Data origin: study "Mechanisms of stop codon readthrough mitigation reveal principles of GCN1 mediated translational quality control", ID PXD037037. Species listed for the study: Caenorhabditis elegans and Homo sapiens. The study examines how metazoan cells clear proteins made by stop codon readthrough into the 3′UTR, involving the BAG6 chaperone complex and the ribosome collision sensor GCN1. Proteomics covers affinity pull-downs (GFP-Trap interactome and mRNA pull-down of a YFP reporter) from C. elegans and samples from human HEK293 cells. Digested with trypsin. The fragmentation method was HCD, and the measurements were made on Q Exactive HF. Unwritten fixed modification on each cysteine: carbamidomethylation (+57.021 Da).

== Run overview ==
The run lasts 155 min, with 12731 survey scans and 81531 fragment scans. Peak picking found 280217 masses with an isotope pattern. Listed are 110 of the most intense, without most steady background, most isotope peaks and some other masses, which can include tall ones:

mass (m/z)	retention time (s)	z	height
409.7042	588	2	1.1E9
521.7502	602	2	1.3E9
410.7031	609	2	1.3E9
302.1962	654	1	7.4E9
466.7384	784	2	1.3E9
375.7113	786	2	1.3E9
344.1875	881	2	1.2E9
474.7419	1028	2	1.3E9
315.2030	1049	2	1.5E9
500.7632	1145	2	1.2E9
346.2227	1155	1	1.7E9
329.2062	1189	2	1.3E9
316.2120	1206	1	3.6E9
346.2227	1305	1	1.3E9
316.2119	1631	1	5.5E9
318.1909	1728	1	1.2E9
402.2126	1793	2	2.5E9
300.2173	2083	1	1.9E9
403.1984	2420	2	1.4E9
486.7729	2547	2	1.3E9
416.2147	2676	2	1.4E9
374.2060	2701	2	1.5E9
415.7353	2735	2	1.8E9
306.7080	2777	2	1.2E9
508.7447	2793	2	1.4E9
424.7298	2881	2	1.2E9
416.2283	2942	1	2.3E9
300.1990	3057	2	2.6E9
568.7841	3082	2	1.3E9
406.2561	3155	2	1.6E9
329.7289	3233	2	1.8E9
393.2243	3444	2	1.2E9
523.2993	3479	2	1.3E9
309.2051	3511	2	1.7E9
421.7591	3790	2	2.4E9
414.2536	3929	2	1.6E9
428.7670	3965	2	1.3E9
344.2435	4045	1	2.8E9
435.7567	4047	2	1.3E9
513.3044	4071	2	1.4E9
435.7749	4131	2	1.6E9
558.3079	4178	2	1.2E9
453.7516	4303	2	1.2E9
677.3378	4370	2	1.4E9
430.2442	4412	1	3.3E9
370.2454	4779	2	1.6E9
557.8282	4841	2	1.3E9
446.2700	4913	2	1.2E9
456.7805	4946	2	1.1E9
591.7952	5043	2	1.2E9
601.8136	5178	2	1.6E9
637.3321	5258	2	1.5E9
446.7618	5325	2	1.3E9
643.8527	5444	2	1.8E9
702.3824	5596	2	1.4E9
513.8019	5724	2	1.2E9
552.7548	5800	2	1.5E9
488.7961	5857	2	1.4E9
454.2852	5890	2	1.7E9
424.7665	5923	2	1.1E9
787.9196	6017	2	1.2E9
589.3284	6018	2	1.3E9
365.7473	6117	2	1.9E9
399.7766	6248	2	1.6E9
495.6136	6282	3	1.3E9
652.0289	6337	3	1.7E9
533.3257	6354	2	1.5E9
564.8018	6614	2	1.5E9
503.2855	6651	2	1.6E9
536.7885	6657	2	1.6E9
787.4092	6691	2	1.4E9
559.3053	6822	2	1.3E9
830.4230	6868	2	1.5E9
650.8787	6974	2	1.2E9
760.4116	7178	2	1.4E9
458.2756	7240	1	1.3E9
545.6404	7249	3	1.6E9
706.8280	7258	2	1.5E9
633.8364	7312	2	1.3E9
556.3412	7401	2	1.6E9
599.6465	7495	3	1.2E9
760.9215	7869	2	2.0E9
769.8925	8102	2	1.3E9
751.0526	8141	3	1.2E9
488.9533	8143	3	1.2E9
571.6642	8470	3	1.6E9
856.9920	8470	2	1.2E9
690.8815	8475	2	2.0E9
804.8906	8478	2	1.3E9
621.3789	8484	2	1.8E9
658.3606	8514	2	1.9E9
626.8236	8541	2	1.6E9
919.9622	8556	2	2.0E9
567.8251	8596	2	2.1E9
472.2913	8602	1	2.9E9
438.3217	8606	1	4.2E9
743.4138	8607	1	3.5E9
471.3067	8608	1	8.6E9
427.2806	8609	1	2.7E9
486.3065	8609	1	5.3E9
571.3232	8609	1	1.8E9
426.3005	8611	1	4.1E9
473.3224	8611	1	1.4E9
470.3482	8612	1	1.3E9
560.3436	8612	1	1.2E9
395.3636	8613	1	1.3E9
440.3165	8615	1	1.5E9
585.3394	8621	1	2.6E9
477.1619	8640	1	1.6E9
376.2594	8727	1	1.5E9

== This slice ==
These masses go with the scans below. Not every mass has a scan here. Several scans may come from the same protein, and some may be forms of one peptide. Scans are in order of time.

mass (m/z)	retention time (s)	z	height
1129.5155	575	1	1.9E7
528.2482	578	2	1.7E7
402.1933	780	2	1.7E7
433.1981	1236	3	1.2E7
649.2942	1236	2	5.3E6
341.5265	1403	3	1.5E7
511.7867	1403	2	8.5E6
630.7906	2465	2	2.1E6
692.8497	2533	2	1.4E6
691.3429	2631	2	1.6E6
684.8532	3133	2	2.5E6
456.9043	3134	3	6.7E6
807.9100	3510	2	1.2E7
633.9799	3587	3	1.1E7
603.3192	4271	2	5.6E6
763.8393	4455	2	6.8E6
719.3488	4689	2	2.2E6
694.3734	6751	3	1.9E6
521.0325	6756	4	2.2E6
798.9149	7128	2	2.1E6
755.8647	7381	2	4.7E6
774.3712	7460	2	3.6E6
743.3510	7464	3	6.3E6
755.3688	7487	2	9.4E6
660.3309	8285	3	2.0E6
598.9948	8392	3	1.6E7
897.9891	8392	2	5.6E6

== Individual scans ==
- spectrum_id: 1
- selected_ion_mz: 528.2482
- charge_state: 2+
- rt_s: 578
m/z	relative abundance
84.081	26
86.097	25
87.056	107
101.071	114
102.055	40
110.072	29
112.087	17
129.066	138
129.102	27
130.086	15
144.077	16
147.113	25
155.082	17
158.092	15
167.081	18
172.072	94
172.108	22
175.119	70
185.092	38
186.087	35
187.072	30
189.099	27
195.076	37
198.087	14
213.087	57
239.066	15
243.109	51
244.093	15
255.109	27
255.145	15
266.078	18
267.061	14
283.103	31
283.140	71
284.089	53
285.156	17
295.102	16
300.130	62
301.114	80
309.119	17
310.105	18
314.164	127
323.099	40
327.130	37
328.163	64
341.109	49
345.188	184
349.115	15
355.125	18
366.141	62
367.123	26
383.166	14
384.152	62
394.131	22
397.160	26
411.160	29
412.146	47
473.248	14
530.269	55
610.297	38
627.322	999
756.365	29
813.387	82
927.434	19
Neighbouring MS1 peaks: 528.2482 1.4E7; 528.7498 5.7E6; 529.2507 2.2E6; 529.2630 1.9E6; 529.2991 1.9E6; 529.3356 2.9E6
Proposed peptide: GANGEPGQP(ox)GR
Posterior probability: 0.75
Next best: none
From: Nematode cuticle collagen N-terminal domain-containing protein (col-119, Q18799), if the peptide is right
Peak identities: 175.119 = y1, 345.188 = y3, 473.248 = y4, 530.269 = y5, 627.322 = y6, 314.164 = y6(2+), 756.365 = y7, 813.387 = y8, 927.434 = y9, 129.066 = b2, 243.109 = b3, 300.130 = b4, 158.092 = y1-NH3, 328.163 = y3-NH3, 610.297 = y6-NH3, 283.103 = b4-NH3, 411.160 = b5-H2O, 412.146 = b5-NH3, 101.071 = a2, 144.077 = int NG-CO, 155.082 = int PG, 172.072 = int NG, 186.087 = int AN, 187.072 = int GE, 283.140 = int PGQ, 301.114 = int NGE, 87.056 = imm N, 102.055 = imm E, 112.087 = imm R-NH3

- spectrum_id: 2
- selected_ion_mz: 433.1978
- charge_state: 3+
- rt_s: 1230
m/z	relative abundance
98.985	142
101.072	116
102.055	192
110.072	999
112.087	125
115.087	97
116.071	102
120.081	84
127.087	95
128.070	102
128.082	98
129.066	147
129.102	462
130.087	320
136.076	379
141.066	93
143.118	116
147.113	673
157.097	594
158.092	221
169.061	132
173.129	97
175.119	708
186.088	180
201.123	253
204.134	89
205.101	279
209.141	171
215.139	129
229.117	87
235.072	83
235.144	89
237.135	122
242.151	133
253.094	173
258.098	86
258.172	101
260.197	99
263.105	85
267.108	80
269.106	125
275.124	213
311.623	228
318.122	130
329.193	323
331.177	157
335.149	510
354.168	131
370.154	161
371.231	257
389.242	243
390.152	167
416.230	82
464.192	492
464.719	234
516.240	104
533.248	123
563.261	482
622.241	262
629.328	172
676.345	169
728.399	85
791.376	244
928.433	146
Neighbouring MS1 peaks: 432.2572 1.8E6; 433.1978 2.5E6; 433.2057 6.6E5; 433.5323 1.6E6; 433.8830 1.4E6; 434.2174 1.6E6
Proposed peptide: TMHHDIVECR
Posterior probability: 0.99
Next best: none
From: Nematode cuticle collagen N-terminal domain-containing protein (col-119, Q18799)
Peak identities: 175.119 = y1, 335.149 = y2, 464.192 = y3, 563.261 = y4, 676.345 = y5, 791.376 = y6, 928.433 = y7, 464.719 = y7(2+), 533.248 = y8(2+), 370.154 = b3, 622.241 = b5, 311.623 = b5(2+), 158.092 = y1-NH3, 318.122 = y2-NH3, 205.101 = a2, 390.152 = int HHD, 102.055 = imm E, 110.072 = imm H, 112.087 = imm R-NH3

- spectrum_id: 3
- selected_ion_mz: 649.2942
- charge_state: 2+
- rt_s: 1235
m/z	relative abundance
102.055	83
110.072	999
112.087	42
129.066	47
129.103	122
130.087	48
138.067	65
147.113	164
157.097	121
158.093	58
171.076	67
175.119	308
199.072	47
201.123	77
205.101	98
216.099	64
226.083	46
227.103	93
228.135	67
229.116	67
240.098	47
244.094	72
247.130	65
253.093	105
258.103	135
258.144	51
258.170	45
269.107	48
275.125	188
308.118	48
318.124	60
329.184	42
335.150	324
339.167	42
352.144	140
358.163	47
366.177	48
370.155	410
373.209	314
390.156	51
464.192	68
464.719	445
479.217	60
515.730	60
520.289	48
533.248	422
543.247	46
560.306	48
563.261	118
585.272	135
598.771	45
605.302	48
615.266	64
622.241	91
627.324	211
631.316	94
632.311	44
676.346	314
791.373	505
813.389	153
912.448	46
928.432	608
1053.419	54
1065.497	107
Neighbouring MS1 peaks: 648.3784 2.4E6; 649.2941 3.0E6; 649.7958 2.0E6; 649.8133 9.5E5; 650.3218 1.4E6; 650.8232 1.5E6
Same neutral mass as scan 2, in a different charge state and at about the same time. Shared peaks include scan 2's y2, y3, y4, y5, y6, y7, y7(2+) and y8(2+).
Proposed peptide: TMHHDIVECR
Posterior probability: 0.99
Next best: none
From: Nematode cuticle collagen N-terminal domain-containing protein (col-119, Q18799)
Peak identities: 175.119 = y1, 335.150 = y2, 464.192 = y3, 563.261 = y4, 676.346 = y5, 791.373 = y6, 928.432 = y7, 464.719 = y7(2+), 1065.497 = y8, 533.248 = y8(2+), 598.771 = y9(2+), 370.155 = b3, 622.241 = b5, 158.093 = y1-NH3, 318.124 = y2-NH3, 352.144 = b3-H2O, 205.101 = a2, 247.130 = int HH-CO, 253.093 = int HD, 269.107 = int MH, 275.125 = int HH, 366.177 = int HDI, 102.055 = imm E, 110.072 = imm H, 112.087 = imm R-NH3

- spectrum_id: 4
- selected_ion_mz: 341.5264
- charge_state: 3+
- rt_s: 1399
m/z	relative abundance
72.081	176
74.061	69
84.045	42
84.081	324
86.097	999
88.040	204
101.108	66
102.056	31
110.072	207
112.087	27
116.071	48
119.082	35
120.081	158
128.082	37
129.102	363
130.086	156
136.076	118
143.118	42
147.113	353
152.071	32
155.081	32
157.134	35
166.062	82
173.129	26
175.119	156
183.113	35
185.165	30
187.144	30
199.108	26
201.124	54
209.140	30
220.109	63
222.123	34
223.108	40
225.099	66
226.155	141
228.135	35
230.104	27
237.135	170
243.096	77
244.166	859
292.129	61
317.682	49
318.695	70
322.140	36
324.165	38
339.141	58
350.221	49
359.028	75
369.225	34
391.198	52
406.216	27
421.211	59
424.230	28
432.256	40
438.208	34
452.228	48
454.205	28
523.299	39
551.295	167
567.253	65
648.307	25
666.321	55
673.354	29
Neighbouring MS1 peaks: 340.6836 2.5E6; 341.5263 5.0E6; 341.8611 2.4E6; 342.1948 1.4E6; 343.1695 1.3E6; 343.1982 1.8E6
Proposed peptide: IVHSGGIDPK
Posterior probability: 0.85
Next best: none
From: ATP-dependent zinc metalloprotease YME1 homolog (ymel-1, P54813)
Peak identities: 147.113 = y1, 74.061 = y1(2+), 244.166 = y2, 673.354 = y7, 350.221 = b3, 551.295 = b6, 129.102 = y1-H2O, 130.086 = y1-NH3, 226.155 = y2-H2O, 185.165 = a2, 523.299 = a6, 209.140 = int VH-CO, 225.099 = int HS, 228.135 = int GGI, 237.135 = int VH, 324.165 = int VHS, 339.141 = int HSGG, 72.081 = imm V, 84.081 = imm K-NH3, 86.097 = imm L/I, 88.040 = imm D, 101.108 = imm K, 110.072 = imm H

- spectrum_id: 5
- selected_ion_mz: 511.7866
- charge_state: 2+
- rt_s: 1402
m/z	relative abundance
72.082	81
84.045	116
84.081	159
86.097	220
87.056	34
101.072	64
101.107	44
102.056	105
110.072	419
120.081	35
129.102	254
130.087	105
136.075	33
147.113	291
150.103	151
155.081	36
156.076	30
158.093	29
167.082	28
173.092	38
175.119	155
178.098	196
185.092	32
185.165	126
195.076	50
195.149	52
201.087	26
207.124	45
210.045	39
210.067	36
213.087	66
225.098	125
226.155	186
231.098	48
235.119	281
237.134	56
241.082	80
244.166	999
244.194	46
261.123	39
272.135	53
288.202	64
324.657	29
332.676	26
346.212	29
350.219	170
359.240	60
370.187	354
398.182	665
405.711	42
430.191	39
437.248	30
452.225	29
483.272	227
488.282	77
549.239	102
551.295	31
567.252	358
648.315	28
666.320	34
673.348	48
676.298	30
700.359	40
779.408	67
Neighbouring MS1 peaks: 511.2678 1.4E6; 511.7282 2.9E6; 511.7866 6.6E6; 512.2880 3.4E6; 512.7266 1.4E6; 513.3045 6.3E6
The same neutral mass as scan 4, in a different charge state and at about the same time. Recurring here: that scan's b3, b6, y1, y2 and y7.
Proposed peptide: IVHSGGIDPK
Posterior probability: 0.98
Next best: none
From: ATP-dependent zinc metalloprotease YME1 homolog (ymel-1, P54813)
Peak identities: 147.113 = y1, 244.166 = y2, 673.348 = y7, 405.711 = y8(2+), 350.219 = b3, 437.248 = b4, 551.295 = b6, 779.408 = b8, 129.102 = y1-H2O, 130.087 = y1-NH3, 226.155 = y2-H2O, 195.149 = b2-H2O, 185.165 = a2, 72.082 = imm V, 84.081 = imm K-NH3, 86.097 = imm L/I, 101.107 = imm K, 110.072 = imm H

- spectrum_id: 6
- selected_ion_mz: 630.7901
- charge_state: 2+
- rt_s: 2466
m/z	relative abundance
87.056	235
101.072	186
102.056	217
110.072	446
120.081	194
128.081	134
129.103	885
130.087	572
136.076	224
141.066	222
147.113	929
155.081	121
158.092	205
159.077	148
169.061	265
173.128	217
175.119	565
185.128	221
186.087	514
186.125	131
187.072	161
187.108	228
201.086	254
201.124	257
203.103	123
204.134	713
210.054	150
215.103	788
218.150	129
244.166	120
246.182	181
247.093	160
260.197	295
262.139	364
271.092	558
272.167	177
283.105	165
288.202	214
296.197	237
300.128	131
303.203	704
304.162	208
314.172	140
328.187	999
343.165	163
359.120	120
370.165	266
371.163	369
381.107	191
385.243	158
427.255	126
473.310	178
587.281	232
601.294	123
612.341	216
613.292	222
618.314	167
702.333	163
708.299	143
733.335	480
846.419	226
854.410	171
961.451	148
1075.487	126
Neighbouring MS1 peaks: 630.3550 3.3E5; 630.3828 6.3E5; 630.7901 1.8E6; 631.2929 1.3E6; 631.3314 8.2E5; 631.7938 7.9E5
Proposed peptide: ANNDIDENLDK
Posterior probability: 0.99
Next best: none
From: Probable dynactin subunit 2 (dnc-2, Q09248)
Peak identities: 147.113 = y1, 262.139 = y2, 618.314 = y5, 733.335 = y6, 846.419 = y7, 961.451 = y8, 1075.487 = y9, 186.087 = b2, 300.128 = b3, 129.103 = y1-H2O, 130.087 = y1-NH3, 169.061 = b2-NH3, 283.105 = b3-NH3, 158.092 = a2, 359.120 = int DEN, 87.056 = imm N, 102.056 = imm E

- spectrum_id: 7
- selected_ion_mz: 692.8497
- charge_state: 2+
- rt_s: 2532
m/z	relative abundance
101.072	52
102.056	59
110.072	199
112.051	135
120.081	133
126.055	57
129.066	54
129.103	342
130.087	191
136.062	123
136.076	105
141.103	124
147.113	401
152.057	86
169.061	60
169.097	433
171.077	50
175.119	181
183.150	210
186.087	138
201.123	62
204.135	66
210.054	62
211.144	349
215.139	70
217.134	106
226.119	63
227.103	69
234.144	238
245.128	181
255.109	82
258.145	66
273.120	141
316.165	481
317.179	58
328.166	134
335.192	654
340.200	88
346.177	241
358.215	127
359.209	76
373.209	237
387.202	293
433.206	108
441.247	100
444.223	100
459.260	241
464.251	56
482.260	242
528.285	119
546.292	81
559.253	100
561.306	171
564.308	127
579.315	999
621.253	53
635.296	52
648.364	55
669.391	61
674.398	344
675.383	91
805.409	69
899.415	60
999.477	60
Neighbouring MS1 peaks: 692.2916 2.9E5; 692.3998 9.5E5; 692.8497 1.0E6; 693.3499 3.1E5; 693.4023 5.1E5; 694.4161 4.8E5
Proposed peptide: GQSLGHTAM(ox)LPEK
Posterior probability: 0.99
Next best: none
From: ATP-dependent zinc metalloprotease YME1 homolog (ymel-1, P54813)
Peak identities: 147.113 = y1, 373.209 = y3, 805.409 = y7, 186.087 = b2, 273.120 = b3, 129.103 = y1-H2O, 130.087 = y1-NH3, 258.145 = y2-H2O, 169.061 = b2-NH3, 255.109 = b3-H2O, 101.072 = imm Q, 102.056 = imm E, 110.072 = imm H

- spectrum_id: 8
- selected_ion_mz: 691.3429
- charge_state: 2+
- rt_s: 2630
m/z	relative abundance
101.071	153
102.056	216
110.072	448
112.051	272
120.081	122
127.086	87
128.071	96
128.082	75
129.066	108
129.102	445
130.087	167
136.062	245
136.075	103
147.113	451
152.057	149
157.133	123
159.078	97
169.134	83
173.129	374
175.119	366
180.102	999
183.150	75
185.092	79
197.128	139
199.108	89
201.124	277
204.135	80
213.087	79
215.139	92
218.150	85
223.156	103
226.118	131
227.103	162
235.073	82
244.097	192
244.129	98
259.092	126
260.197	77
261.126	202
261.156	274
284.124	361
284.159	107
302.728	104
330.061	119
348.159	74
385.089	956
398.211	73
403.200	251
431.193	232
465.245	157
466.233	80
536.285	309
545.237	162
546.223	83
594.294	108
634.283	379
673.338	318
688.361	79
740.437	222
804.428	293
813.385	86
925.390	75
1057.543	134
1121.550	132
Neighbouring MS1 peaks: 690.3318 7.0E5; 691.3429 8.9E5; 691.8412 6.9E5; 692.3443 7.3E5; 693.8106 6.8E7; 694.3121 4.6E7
Proposed peptide: LM(ox)STEPIQM(ox)TAK
Posterior probability: 0.99
Next best: none
From: Argonaute protein hrde-1 (hrde-1, Q09249)
Peak identities: 147.113 = y1, 218.150 = y2, 466.233 = y4, 594.294 = y5, 804.428 = y7, 1121.550 = y10, 261.126 = b2, 348.159 = b3, 129.102 = y1-H2O, 130.087 = y1-NH3, 201.124 = y2-NH3, 197.128 = b2-CH4SO, 284.159 = b3-CH4SO, 431.193 = b4-H2O, 101.071 = imm Q, 102.056 = imm E

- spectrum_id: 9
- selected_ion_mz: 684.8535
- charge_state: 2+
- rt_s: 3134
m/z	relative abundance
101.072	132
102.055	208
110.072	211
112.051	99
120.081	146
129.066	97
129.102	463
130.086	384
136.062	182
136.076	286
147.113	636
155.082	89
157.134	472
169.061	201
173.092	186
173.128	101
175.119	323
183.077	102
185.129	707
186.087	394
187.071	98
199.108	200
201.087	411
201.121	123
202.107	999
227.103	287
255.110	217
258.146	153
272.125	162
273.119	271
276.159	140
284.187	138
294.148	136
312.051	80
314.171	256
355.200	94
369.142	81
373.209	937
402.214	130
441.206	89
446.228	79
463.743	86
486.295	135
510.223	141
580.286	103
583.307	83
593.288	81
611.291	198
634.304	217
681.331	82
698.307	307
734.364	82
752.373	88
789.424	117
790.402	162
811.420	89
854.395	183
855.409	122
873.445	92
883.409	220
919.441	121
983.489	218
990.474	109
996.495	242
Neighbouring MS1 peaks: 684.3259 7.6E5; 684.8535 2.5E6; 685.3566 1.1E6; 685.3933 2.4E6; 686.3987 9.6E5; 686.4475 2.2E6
Compared with scan 7, the neutral mass is about 15.99 Da lighter. Shared peaks include that scan's b2, b3, y1 and y3. Moved by the same mass: scan 7's y7 to 789.424.
Proposed peptide: GQSLGHTAMLPEK
Posterior probability: 0.99
Next best: none
From: ATP-dependent zinc metalloprotease YME1 homolog (ymel-1, P54813)
Peak identities: 147.113 = y1, 276.159 = y2, 373.209 = y3, 486.295 = y4, 789.424 = y7, 463.743 = y8(2+), 983.489 = y9, 186.087 = b2, 273.119 = b3, 580.286 = b6, 681.331 = b7, 752.373 = b8, 883.409 = b9, 996.495 = b10, 129.102 = y1-H2O, 130.086 = y1-NH3, 258.146 = y2-H2O, 355.200 = y3-H2O, 583.307 = y11-H2O(2+), 169.061 = b2-NH3, 255.110 = b3-H2O, 734.364 = b8-H2O, 101.072 = imm Q, 102.055 = imm E, 110.072 = imm H

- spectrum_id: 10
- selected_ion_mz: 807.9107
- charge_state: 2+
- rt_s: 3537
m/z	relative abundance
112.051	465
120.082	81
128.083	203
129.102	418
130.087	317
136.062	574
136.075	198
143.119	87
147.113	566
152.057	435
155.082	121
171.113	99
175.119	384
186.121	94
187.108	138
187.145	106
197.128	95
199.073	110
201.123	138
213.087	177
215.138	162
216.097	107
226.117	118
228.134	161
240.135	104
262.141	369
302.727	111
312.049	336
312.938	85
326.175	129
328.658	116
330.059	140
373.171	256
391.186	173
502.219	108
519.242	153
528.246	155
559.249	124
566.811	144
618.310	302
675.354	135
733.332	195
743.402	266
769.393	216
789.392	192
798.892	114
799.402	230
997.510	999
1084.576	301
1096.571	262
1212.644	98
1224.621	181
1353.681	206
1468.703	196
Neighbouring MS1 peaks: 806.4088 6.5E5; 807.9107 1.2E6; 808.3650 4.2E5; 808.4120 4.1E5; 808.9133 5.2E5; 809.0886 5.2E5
Proposed peptide: NRAGEQILDVQEDK
Posterior probability: 0.99
Next best: none
From: Eukaryotic translation initiation factor 3 subunit G (eif-3.G, Q19706)
Peak identities: 147.113 = y1, 262.141 = y2, 391.186 = y3, 519.242 = y4, 618.310 = y5, 733.332 = y6, 528.246 = b5, 769.393 = b7, 997.510 = b9, 1096.571 = b10, 1224.621 = b11, 1353.681 = b12, 1468.703 = b13, 129.102 = y1-H2O, 130.087 = y1-NH3, 373.171 = y3-H2O, 502.219 = y4-NH3, 798.892 = parent-H2O(2+), 799.402 = parent-NH3(2+), 228.134 = int VQ

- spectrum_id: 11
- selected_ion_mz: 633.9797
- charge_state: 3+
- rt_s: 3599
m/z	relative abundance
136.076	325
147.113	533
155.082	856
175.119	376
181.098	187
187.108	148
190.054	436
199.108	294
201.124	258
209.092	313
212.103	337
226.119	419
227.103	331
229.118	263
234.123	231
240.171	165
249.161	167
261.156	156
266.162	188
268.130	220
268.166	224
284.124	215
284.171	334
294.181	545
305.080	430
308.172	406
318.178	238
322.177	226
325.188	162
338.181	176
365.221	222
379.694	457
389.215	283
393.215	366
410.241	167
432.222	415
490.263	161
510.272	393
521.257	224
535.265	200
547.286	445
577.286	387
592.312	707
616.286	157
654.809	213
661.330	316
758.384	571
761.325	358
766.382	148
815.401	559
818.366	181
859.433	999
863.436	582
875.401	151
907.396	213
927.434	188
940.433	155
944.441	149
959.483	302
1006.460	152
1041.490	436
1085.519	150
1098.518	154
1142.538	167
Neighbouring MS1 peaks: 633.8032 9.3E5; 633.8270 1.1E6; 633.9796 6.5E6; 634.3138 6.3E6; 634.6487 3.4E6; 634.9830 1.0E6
Proposed peptide: GPLGPP(ox)GPP(ox)GPEGPNGTAGNK
Posterior probability: 0.65
Next best: none
From: Nematode cuticle collagen N-terminal domain-containing protein (col-119, Q18799), if the peptide is right
Peak identities: 147.113 = y1, 261.156 = y2, 318.178 = y3, 389.215 = y4, 490.263 = y5, 547.286 = y6, 661.330 = y7, 758.384 = y8, 379.694 = y8(2+), 815.401 = y9, 944.441 = y10, 1041.490 = y11, 521.257 = y11(2+), 1098.518 = y12, 654.809 = y14(2+), 155.082 = b2, 268.166 = b3, 325.188 = b4, 592.312 = b7, 859.433 = b10, 1085.519 = b12, 1142.538 = b13, 240.171 = a3, 199.108 = int PE-CO, 209.092 = int PE-H2O, 212.103 = int PN, 227.103 = int PE, 268.130 = int GPP(ox), 284.124 = int GPE, 365.221 = int PLGP

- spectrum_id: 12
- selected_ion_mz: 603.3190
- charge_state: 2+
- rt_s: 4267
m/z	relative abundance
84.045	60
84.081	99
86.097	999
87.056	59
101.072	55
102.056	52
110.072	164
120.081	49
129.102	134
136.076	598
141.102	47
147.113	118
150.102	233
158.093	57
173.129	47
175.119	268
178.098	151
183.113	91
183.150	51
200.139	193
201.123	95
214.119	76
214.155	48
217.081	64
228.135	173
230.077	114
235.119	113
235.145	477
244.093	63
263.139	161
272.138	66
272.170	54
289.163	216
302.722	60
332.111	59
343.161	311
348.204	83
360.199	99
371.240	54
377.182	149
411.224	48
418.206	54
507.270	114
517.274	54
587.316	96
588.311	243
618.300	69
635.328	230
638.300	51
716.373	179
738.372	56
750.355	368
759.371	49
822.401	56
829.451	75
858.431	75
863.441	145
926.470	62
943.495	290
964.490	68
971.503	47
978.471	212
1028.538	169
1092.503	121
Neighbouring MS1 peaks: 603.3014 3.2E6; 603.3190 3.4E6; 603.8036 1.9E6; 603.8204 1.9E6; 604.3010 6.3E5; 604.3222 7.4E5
Proposed peptide: YVNLQAVENR
Posterior probability: 0.99
Next best: none
From: Argonaute protein hrde-1 (hrde-1, Q09249)
Peak identities: 175.119 = y1, 289.163 = y2, 418.206 = y3, 517.274 = y4, 588.311 = y5, 716.373 = y6, 829.451 = y7, 943.495 = y8, 263.139 = b2, 377.182 = b3, 158.093 = y1-NH3, 272.138 = y2-NH3, 926.470 = y8-NH3, 235.145 = a2, 214.119 = int VN, 244.093 = int EN, 84.045 = imm E-H2O, 86.097 = imm L/I, 87.056 = imm N, 101.072 = imm Q, 102.056 = imm E, 136.076 = imm Y
Likely also present: INDIDQFANR, 2+, precursor 603.30. Ions: 228.135 = b2, 343.161 = b3, 360.199 = y3, 507.270 = y4, 635.328 = y5, 750.355 = y6, 863.441 = y7, 978.471 = y8, 1092.503 = y9

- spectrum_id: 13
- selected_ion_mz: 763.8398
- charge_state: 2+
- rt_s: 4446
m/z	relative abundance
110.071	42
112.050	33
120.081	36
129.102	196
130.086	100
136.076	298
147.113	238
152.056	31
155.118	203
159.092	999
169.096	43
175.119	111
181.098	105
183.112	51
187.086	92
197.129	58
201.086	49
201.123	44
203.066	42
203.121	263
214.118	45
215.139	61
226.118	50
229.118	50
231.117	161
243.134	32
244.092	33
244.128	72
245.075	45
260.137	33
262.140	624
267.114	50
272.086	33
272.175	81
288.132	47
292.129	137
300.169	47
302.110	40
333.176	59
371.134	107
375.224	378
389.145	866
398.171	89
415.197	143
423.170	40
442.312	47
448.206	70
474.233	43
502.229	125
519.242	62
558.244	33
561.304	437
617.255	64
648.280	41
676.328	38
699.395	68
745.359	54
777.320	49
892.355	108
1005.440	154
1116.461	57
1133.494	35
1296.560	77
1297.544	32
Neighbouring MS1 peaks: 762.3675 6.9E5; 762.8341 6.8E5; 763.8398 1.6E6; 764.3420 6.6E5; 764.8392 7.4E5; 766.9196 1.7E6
Proposed peptide: VMYQLDEEADADK
Posterior probability: 0.99
Next best: none
From: Eukaryotic translation initiation factor 3 subunit G (eif-3.G, Q19706)
Peak identities: 147.113 = y1, 262.140 = y2, 333.176 = y3, 448.206 = y4, 519.242 = y5, 648.280 = y6, 777.320 = y7, 892.355 = y8, 1005.440 = y9, 1133.494 = y10, 1296.560 = y11, 231.117 = b2, 129.102 = y1-H2O, 130.086 = y1-NH3, 244.128 = y2-H2O, 1116.461 = y10-NH3, 558.244 = y10-H2O(2+), 203.121 = a2, 423.170 = int MYQ, 136.076 = imm Y

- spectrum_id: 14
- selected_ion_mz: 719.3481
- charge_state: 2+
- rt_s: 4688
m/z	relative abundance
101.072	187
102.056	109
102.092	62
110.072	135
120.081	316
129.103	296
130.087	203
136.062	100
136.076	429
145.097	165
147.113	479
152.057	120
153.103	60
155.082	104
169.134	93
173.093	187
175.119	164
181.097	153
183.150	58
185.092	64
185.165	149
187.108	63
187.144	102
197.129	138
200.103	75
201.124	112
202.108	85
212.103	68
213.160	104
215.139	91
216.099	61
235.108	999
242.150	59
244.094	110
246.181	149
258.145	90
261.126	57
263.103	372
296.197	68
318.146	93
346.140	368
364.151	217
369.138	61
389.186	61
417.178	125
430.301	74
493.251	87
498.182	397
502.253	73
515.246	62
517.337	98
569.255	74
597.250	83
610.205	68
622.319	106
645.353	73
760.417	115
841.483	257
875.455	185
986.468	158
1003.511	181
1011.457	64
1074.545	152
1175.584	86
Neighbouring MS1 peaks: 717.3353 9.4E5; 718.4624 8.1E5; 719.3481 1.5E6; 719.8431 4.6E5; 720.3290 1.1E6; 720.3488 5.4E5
Proposed peptide: DFTAQDNESALVK
Posterior probability: 0.99
Next best: none
From: ATP-dependent zinc metalloprotease YME1 homolog (ymel-1, P54813)
Peak identities: 147.113 = y1, 246.181 = y2, 430.301 = y4, 517.337 = y5, 760.417 = y7, 875.455 = y8, 1003.511 = y9, 502.253 = y9(2+), 1074.545 = y10, 1175.584 = y11, 263.103 = b2, 364.151 = b3, 129.103 = y1-H2O, 130.087 = y1-NH3, 986.468 = y9-NH3, 493.251 = y9-H2O(2+), 346.140 = b3-H2O, 417.178 = b4-H2O, 235.108 = a2, 145.097 = int TA-CO, 155.082 = int TA-H2O, 173.093 = int TA, 185.165 = int LV-CO, 200.103 = int AQ, 213.160 = int LV, 216.099 = int QD-CO, 244.094 = int QD, 101.072 = imm Q, 102.056 = imm E, 120.081 = imm F

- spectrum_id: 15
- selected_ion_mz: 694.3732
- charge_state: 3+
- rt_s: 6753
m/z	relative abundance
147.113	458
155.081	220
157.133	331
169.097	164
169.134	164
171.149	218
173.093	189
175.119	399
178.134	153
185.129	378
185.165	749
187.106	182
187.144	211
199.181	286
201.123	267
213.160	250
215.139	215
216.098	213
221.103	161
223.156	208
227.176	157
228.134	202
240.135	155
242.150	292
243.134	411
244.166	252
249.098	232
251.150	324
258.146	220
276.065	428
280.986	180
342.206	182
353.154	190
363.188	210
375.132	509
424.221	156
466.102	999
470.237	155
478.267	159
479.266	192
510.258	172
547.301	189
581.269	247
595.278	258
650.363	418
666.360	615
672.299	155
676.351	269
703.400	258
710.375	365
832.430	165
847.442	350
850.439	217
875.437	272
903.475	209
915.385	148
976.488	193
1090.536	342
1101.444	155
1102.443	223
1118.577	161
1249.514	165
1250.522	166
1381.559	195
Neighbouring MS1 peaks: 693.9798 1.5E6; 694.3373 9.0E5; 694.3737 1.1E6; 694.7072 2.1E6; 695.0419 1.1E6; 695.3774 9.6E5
Proposed peptide: LQQHLTEIASLHTVFSEK
Posterior probability: 0.99
Next best: none
From: t-SNARE coiled-coil homology domain-containing protein (syx-18, O76413)
Peak identities: 147.113 = y1, 363.188 = y3, 510.258 = y4, 710.375 = y6, 847.442 = y7, 424.221 = y7(2+), 1118.577 = y10, 242.150 = b2, 850.439 = b7, 903.475 = b16(2+), 258.146 = y2-H2O, 173.093 = y3-H2O(2+), 703.400 = b6-H2O, 832.430 = b7-H2O
Likely also present: VLCDVIMFGENESDGHEK, 3+, precursor 693.64. Ions: 213.160 = b2, 470.237 = y4, 672.299 = y6, 915.385 = y8, 1101.444 = y10

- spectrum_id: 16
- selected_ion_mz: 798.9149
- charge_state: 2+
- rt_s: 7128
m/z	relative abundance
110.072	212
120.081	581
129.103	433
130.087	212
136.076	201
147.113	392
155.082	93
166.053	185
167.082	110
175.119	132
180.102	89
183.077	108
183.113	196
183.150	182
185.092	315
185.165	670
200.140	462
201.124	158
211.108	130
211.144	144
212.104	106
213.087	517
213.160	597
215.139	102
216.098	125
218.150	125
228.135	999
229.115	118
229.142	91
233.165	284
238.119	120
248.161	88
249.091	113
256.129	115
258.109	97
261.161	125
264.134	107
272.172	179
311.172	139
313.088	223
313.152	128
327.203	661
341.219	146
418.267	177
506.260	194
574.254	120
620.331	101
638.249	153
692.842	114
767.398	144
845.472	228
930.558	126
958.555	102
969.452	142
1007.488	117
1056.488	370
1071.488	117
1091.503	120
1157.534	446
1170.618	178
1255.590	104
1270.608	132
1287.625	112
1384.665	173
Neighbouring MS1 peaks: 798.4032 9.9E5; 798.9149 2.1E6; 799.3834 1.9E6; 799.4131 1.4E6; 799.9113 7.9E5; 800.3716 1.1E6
Proposed peptide: VLNLTSSDFSDSIAK
Posterior probability: 0.99
Next best: none
From: Probable dynactin subunit 2 (dnc-2, Q09248)
Peak identities: 147.113 = y1, 218.150 = y2, 418.267 = y4, 620.331 = y6, 767.398 = y7, 969.452 = y9, 1056.488 = y10, 1157.534 = y11, 1270.608 = y12, 1384.665 = y13, 692.842 = y13(2+), 213.160 = b2, 327.203 = b3, 129.103 = y1-H2O, 130.087 = y1-NH3, 200.140 = y2-H2O, 201.124 = y2-NH3, 185.165 = a2, 341.219 = int LNL, 120.081 = imm F

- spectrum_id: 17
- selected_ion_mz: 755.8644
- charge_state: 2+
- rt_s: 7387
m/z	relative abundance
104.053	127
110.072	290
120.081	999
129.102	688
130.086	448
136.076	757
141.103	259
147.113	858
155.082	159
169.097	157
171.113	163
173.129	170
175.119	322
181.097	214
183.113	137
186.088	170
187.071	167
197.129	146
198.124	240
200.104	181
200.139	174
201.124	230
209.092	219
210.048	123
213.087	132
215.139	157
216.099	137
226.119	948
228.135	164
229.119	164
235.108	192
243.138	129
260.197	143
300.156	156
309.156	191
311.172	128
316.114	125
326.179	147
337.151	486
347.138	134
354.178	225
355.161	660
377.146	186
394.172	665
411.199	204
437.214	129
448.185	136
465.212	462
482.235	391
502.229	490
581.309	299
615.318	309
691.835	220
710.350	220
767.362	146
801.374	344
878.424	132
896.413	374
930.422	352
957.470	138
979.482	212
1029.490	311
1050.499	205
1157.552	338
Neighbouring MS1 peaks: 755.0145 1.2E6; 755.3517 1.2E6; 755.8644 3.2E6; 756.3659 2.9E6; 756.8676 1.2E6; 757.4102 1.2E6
Proposed peptide: AQM(ox)LATLDVMMGGR with an M+1 precursor
Posterior probability: 0.40
Next best: none
From: ATP-dependent zinc metalloprotease YME1 homolog (ymel-1, P54813), if the peptide is right
Peak identities: 175.119 = y1, 878.424 = y8, 979.482 = y9, 1050.499 = y10, 200.104 = b2, 347.138 = b3, 104.053 = imm M

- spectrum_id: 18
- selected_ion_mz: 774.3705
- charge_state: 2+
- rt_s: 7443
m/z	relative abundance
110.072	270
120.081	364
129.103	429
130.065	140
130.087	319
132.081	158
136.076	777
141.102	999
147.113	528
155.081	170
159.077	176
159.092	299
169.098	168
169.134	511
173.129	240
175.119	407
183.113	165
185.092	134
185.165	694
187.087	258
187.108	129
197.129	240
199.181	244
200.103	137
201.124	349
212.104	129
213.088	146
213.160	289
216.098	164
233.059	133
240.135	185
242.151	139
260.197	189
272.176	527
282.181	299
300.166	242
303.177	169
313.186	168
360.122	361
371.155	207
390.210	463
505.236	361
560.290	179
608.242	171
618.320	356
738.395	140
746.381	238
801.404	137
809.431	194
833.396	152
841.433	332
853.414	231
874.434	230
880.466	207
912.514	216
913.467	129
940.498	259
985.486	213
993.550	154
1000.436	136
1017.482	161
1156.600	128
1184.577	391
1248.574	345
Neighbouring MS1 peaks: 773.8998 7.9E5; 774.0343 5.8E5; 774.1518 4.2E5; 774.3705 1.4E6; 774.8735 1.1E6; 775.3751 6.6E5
Proposed peptide: no peptide assigned

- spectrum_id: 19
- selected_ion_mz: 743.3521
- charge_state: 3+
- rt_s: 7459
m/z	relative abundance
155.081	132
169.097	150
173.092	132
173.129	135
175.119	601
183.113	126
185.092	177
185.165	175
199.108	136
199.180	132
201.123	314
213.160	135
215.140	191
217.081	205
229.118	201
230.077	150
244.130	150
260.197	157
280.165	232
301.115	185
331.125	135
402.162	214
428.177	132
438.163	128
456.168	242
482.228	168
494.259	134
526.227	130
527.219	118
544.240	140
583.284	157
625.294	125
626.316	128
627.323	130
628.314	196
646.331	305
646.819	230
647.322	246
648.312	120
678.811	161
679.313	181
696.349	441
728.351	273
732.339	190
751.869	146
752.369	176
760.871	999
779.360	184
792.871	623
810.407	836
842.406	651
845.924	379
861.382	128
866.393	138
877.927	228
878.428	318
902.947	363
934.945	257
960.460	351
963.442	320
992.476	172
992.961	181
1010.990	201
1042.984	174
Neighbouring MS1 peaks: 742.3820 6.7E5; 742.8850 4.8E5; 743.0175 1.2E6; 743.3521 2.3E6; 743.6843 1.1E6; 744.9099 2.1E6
Proposed peptide: AATDNAVEVTM(ox)AYLDEARDR with an M+1 precursor
Posterior probability: 0.99
Next best: none
From: ATP-dependent zinc metalloprotease YME1 homolog (ymel-1, P54813)
Peak identities: 175.119 = y1, 646.331 = y5, 678.811 = y11(2+), 728.351 = y12(2+), 792.871 = y13(2+), 842.406 = y14(2+), 877.927 = y15(2+), 934.945 = y16(2+), 1042.984 = y18(2+), 244.130 = b3, 544.240 = b6, 628.314 = y5-H2O, 646.819 = y11-CH4SO(2+), 696.349 = y12-CH4SO(2+), 760.871 = y13-CH4SO(2+), 810.407 = y14-CH4SO(2+), 845.924 = y15-CH4SO(2+), 902.947 = y16-CH4SO(2+), 1010.990 = y18-CH4SO(2+), 456.168 = b5-NH3, 526.227 = b6-H2O, 527.219 = b6-NH3, 625.294 = b7-H2O, 960.460 = b18-H2O(2+), 301.115 = int DNA, 331.125 = int TDN, 402.162 = int ATDN, 647.322 = y11-CH4SO(2+) iso1, 679.313 = y11(2+) iso1, 878.428 = y15(2+) iso1

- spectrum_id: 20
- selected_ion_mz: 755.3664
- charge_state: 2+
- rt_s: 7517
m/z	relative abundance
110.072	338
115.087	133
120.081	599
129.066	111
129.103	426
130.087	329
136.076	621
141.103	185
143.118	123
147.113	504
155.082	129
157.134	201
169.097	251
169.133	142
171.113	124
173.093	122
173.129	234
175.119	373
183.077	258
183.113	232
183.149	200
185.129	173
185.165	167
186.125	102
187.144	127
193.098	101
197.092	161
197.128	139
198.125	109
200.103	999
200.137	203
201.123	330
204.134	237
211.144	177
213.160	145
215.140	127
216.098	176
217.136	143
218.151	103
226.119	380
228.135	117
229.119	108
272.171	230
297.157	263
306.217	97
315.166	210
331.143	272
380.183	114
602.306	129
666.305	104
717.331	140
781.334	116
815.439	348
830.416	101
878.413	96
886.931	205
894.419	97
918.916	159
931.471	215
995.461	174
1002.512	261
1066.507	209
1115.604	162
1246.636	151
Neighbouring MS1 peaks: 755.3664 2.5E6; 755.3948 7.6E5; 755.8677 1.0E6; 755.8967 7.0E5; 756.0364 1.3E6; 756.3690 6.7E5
Proposed peptide: AQMLATLDVM(ox)MGGR
Posterior probability: 0.60
Next best: AQMLATLDVMM(ox)GGR - 0.40
From: ATP-dependent zinc metalloprotease YME1 homolog (ymel-1, P54813)
Peak identities (best match): 175.119 = y1, 666.305 = y6, 781.334 = y7, 894.419 = y8, 995.461 = y9, 1066.507 = y10, 200.103 = b2, 331.143 = b3, 602.306 = y6-CH4SO, 717.331 = y7-CH4SO, 830.416 = y8-CH4SO, 931.471 = y9-CH4SO, 1002.512 = y10-CH4SO, 1246.636 = y12-CH4SO, 183.077 = b2-NH3

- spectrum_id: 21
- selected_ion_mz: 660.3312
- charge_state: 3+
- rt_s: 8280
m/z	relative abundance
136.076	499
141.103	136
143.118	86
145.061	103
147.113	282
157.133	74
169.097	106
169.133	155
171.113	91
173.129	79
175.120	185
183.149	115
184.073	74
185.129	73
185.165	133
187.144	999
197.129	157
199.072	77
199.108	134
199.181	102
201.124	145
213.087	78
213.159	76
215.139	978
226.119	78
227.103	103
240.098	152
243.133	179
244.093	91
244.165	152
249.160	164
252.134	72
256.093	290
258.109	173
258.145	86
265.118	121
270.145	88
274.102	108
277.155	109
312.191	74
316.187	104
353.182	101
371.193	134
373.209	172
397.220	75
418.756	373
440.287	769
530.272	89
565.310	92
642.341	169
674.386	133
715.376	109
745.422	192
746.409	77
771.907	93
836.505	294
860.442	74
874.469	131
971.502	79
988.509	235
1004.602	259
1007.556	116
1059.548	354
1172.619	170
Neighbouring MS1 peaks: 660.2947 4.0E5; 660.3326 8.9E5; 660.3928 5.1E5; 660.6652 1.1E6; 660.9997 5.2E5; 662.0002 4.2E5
Proposed peptide: GSEYLEQLANEAEELRK
Posterior probability: 0.99
Next best: none
From: Guanine nucleotide-binding protein subunit beta-2 (gpb-2, Q20636)
Peak identities: 147.113 = y1, 674.386 = y5, 745.422 = y6, 373.209 = y6(2+), 874.469 = y7, 988.509 = y8, 1059.548 = y9, 530.272 = y9(2+), 1172.619 = y10, 715.376 = y12(2+), 771.907 = y13(2+), 145.061 = b2, 274.102 = b3, 642.341 = y11-NH3(2+), 256.093 = b3-H2O, 353.182 = int LEQ-H2O, 371.193 = int LEQ, 136.076 = imm Y

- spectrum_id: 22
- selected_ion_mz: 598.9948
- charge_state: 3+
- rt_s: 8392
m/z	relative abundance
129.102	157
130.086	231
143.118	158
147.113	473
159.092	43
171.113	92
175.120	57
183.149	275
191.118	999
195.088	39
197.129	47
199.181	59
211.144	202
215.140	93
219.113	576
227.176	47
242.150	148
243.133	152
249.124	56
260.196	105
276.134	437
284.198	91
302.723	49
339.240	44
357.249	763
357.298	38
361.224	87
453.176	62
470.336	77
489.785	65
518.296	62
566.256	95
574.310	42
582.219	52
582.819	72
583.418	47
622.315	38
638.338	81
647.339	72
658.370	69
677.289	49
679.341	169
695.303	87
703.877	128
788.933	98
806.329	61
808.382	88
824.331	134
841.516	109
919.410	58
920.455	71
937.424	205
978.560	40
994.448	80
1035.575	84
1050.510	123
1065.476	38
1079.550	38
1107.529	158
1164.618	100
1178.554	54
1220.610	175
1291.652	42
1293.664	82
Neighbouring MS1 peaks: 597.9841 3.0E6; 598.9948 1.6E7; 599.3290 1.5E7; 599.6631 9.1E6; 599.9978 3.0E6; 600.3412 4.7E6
Proposed peptide: FAGLLEEGHEELLPIK
Posterior probability: 0.99
Next best: none
From: Nucleolar complex protein 3 homolog (C37H5.5, P91136)
Peak identities: 147.113 = y1, 260.196 = y2, 357.249 = y3, 470.336 = y4, 583.418 = y5, 978.560 = y8, 489.785 = y8(2+), 1035.575 = y9, 518.296 = y9(2+), 1164.618 = y10, 582.819 = y10(2+), 1293.664 = y11, 647.339 = y11(2+), 703.877 = y12(2+), 788.933 = y14(2+), 219.113 = b2, 276.134 = b3, 129.102 = y1-H2O, 130.086 = y1-NH3, 339.240 = y3-H2O, 574.310 = y10-NH3(2+), 638.338 = y11-H2O(2+), 191.118 = a2, 143.118 = int GL-CO, 171.113 = int GL, 183.149 = int LP-CO, 195.088 = int GH, 199.181 = int LL-CO, 211.144 = int LP, 215.140 = int LE-CO, 227.176 = int LL, 242.150 = int AGL, 243.133 = int LE, 284.198 = int GLL, 453.176 = int EEGH

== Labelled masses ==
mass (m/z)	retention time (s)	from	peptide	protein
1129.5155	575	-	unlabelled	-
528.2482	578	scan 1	GANGEPGQP(ox)GR (uncertain)	col-119, if the peptide is right
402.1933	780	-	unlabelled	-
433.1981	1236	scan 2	TMHHDIVECR	col-119
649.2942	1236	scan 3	TMHHDIVECR	col-119
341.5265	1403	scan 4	IVHSGGIDPK	ymel-1
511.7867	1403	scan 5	IVHSGGIDPK	ymel-1
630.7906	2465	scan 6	ANNDIDENLDK	dnc-2
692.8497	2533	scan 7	GQSLGHTAM(ox)LPEK	ymel-1
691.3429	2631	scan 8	LM(ox)STEPIQM(ox)TAK	hrde-1
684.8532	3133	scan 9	GQSLGHTAMLPEK	ymel-1
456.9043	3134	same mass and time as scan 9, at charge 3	GQSLGHTAMLPEK	ymel-1
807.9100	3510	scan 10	NRAGEQILDVQEDK	eif-3.G
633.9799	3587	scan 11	GPLGPP(ox)GPP(ox)GPEGPNGTAGNK (uncertain)	col-119, if the peptide is right
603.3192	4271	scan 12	YVNLQAVENR	hrde-1
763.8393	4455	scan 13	VMYQLDEEADADK	eif-3.G
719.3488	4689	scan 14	DFTAQDNESALVK	ymel-1
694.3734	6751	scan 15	LQQHLTEIASLHTVFSEK	syx-18
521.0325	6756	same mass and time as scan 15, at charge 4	LQQHLTEIASLHTVFSEK	syx-18
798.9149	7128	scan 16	VLNLTSSDFSDSIAK	dnc-2
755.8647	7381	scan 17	AQM(ox)LATLDVMMGGR with an M+1 precursor (only a guess)	ymel-1, if the peptide is right
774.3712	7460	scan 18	unlabelled	-
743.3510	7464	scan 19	AATDNAVEVTM(ox)AYLDEARDR with an M+1 precursor	ymel-1
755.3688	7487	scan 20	AQMLATLDVM(ox)MGGR (site uncertain)	ymel-1
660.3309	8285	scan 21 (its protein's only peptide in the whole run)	GSEYLEQLANEAEELRK	gpb-2 (rests on one peptide)
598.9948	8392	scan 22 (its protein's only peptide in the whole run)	FAGLLEEGHEELLPIK	C37H5.5 (rests on one peptide)
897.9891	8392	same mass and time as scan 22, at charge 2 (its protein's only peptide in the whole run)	FAGLLEEGHEELLPIK	C37H5.5 (rests on one peptide)

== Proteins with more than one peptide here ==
- Scans 4, 5, 7, 9, 14, 19 and 20: 5 peptides of ATP-dependent zinc metalloprotease YME1 homolog (ymel-1, P54813). These scans cover residues 432-441, 466-485, 535-547, 555-568 and 612-624 of its 723 residues. Scan 17 may belong here too.
- Scans 6 and 16: 2 peptides of Probable dynactin subunit 2 (dnc-2, Q09248). These scans cover residues 52-66 and 228-238 of its 331 residues.
- Scans 8 and 12: 2 peptides of Argonaute protein hrde-1 (hrde-1, Q09249). These scans cover residues 536-547 and 982-991 of its 1032 residues.
- Scans 10 and 13: 2 peptides of Eukaryotic translation initiation factor 3 subunit G (eif-3.G, Q19706). These scans cover residues 103-116 and 144-156 of its 262 residues.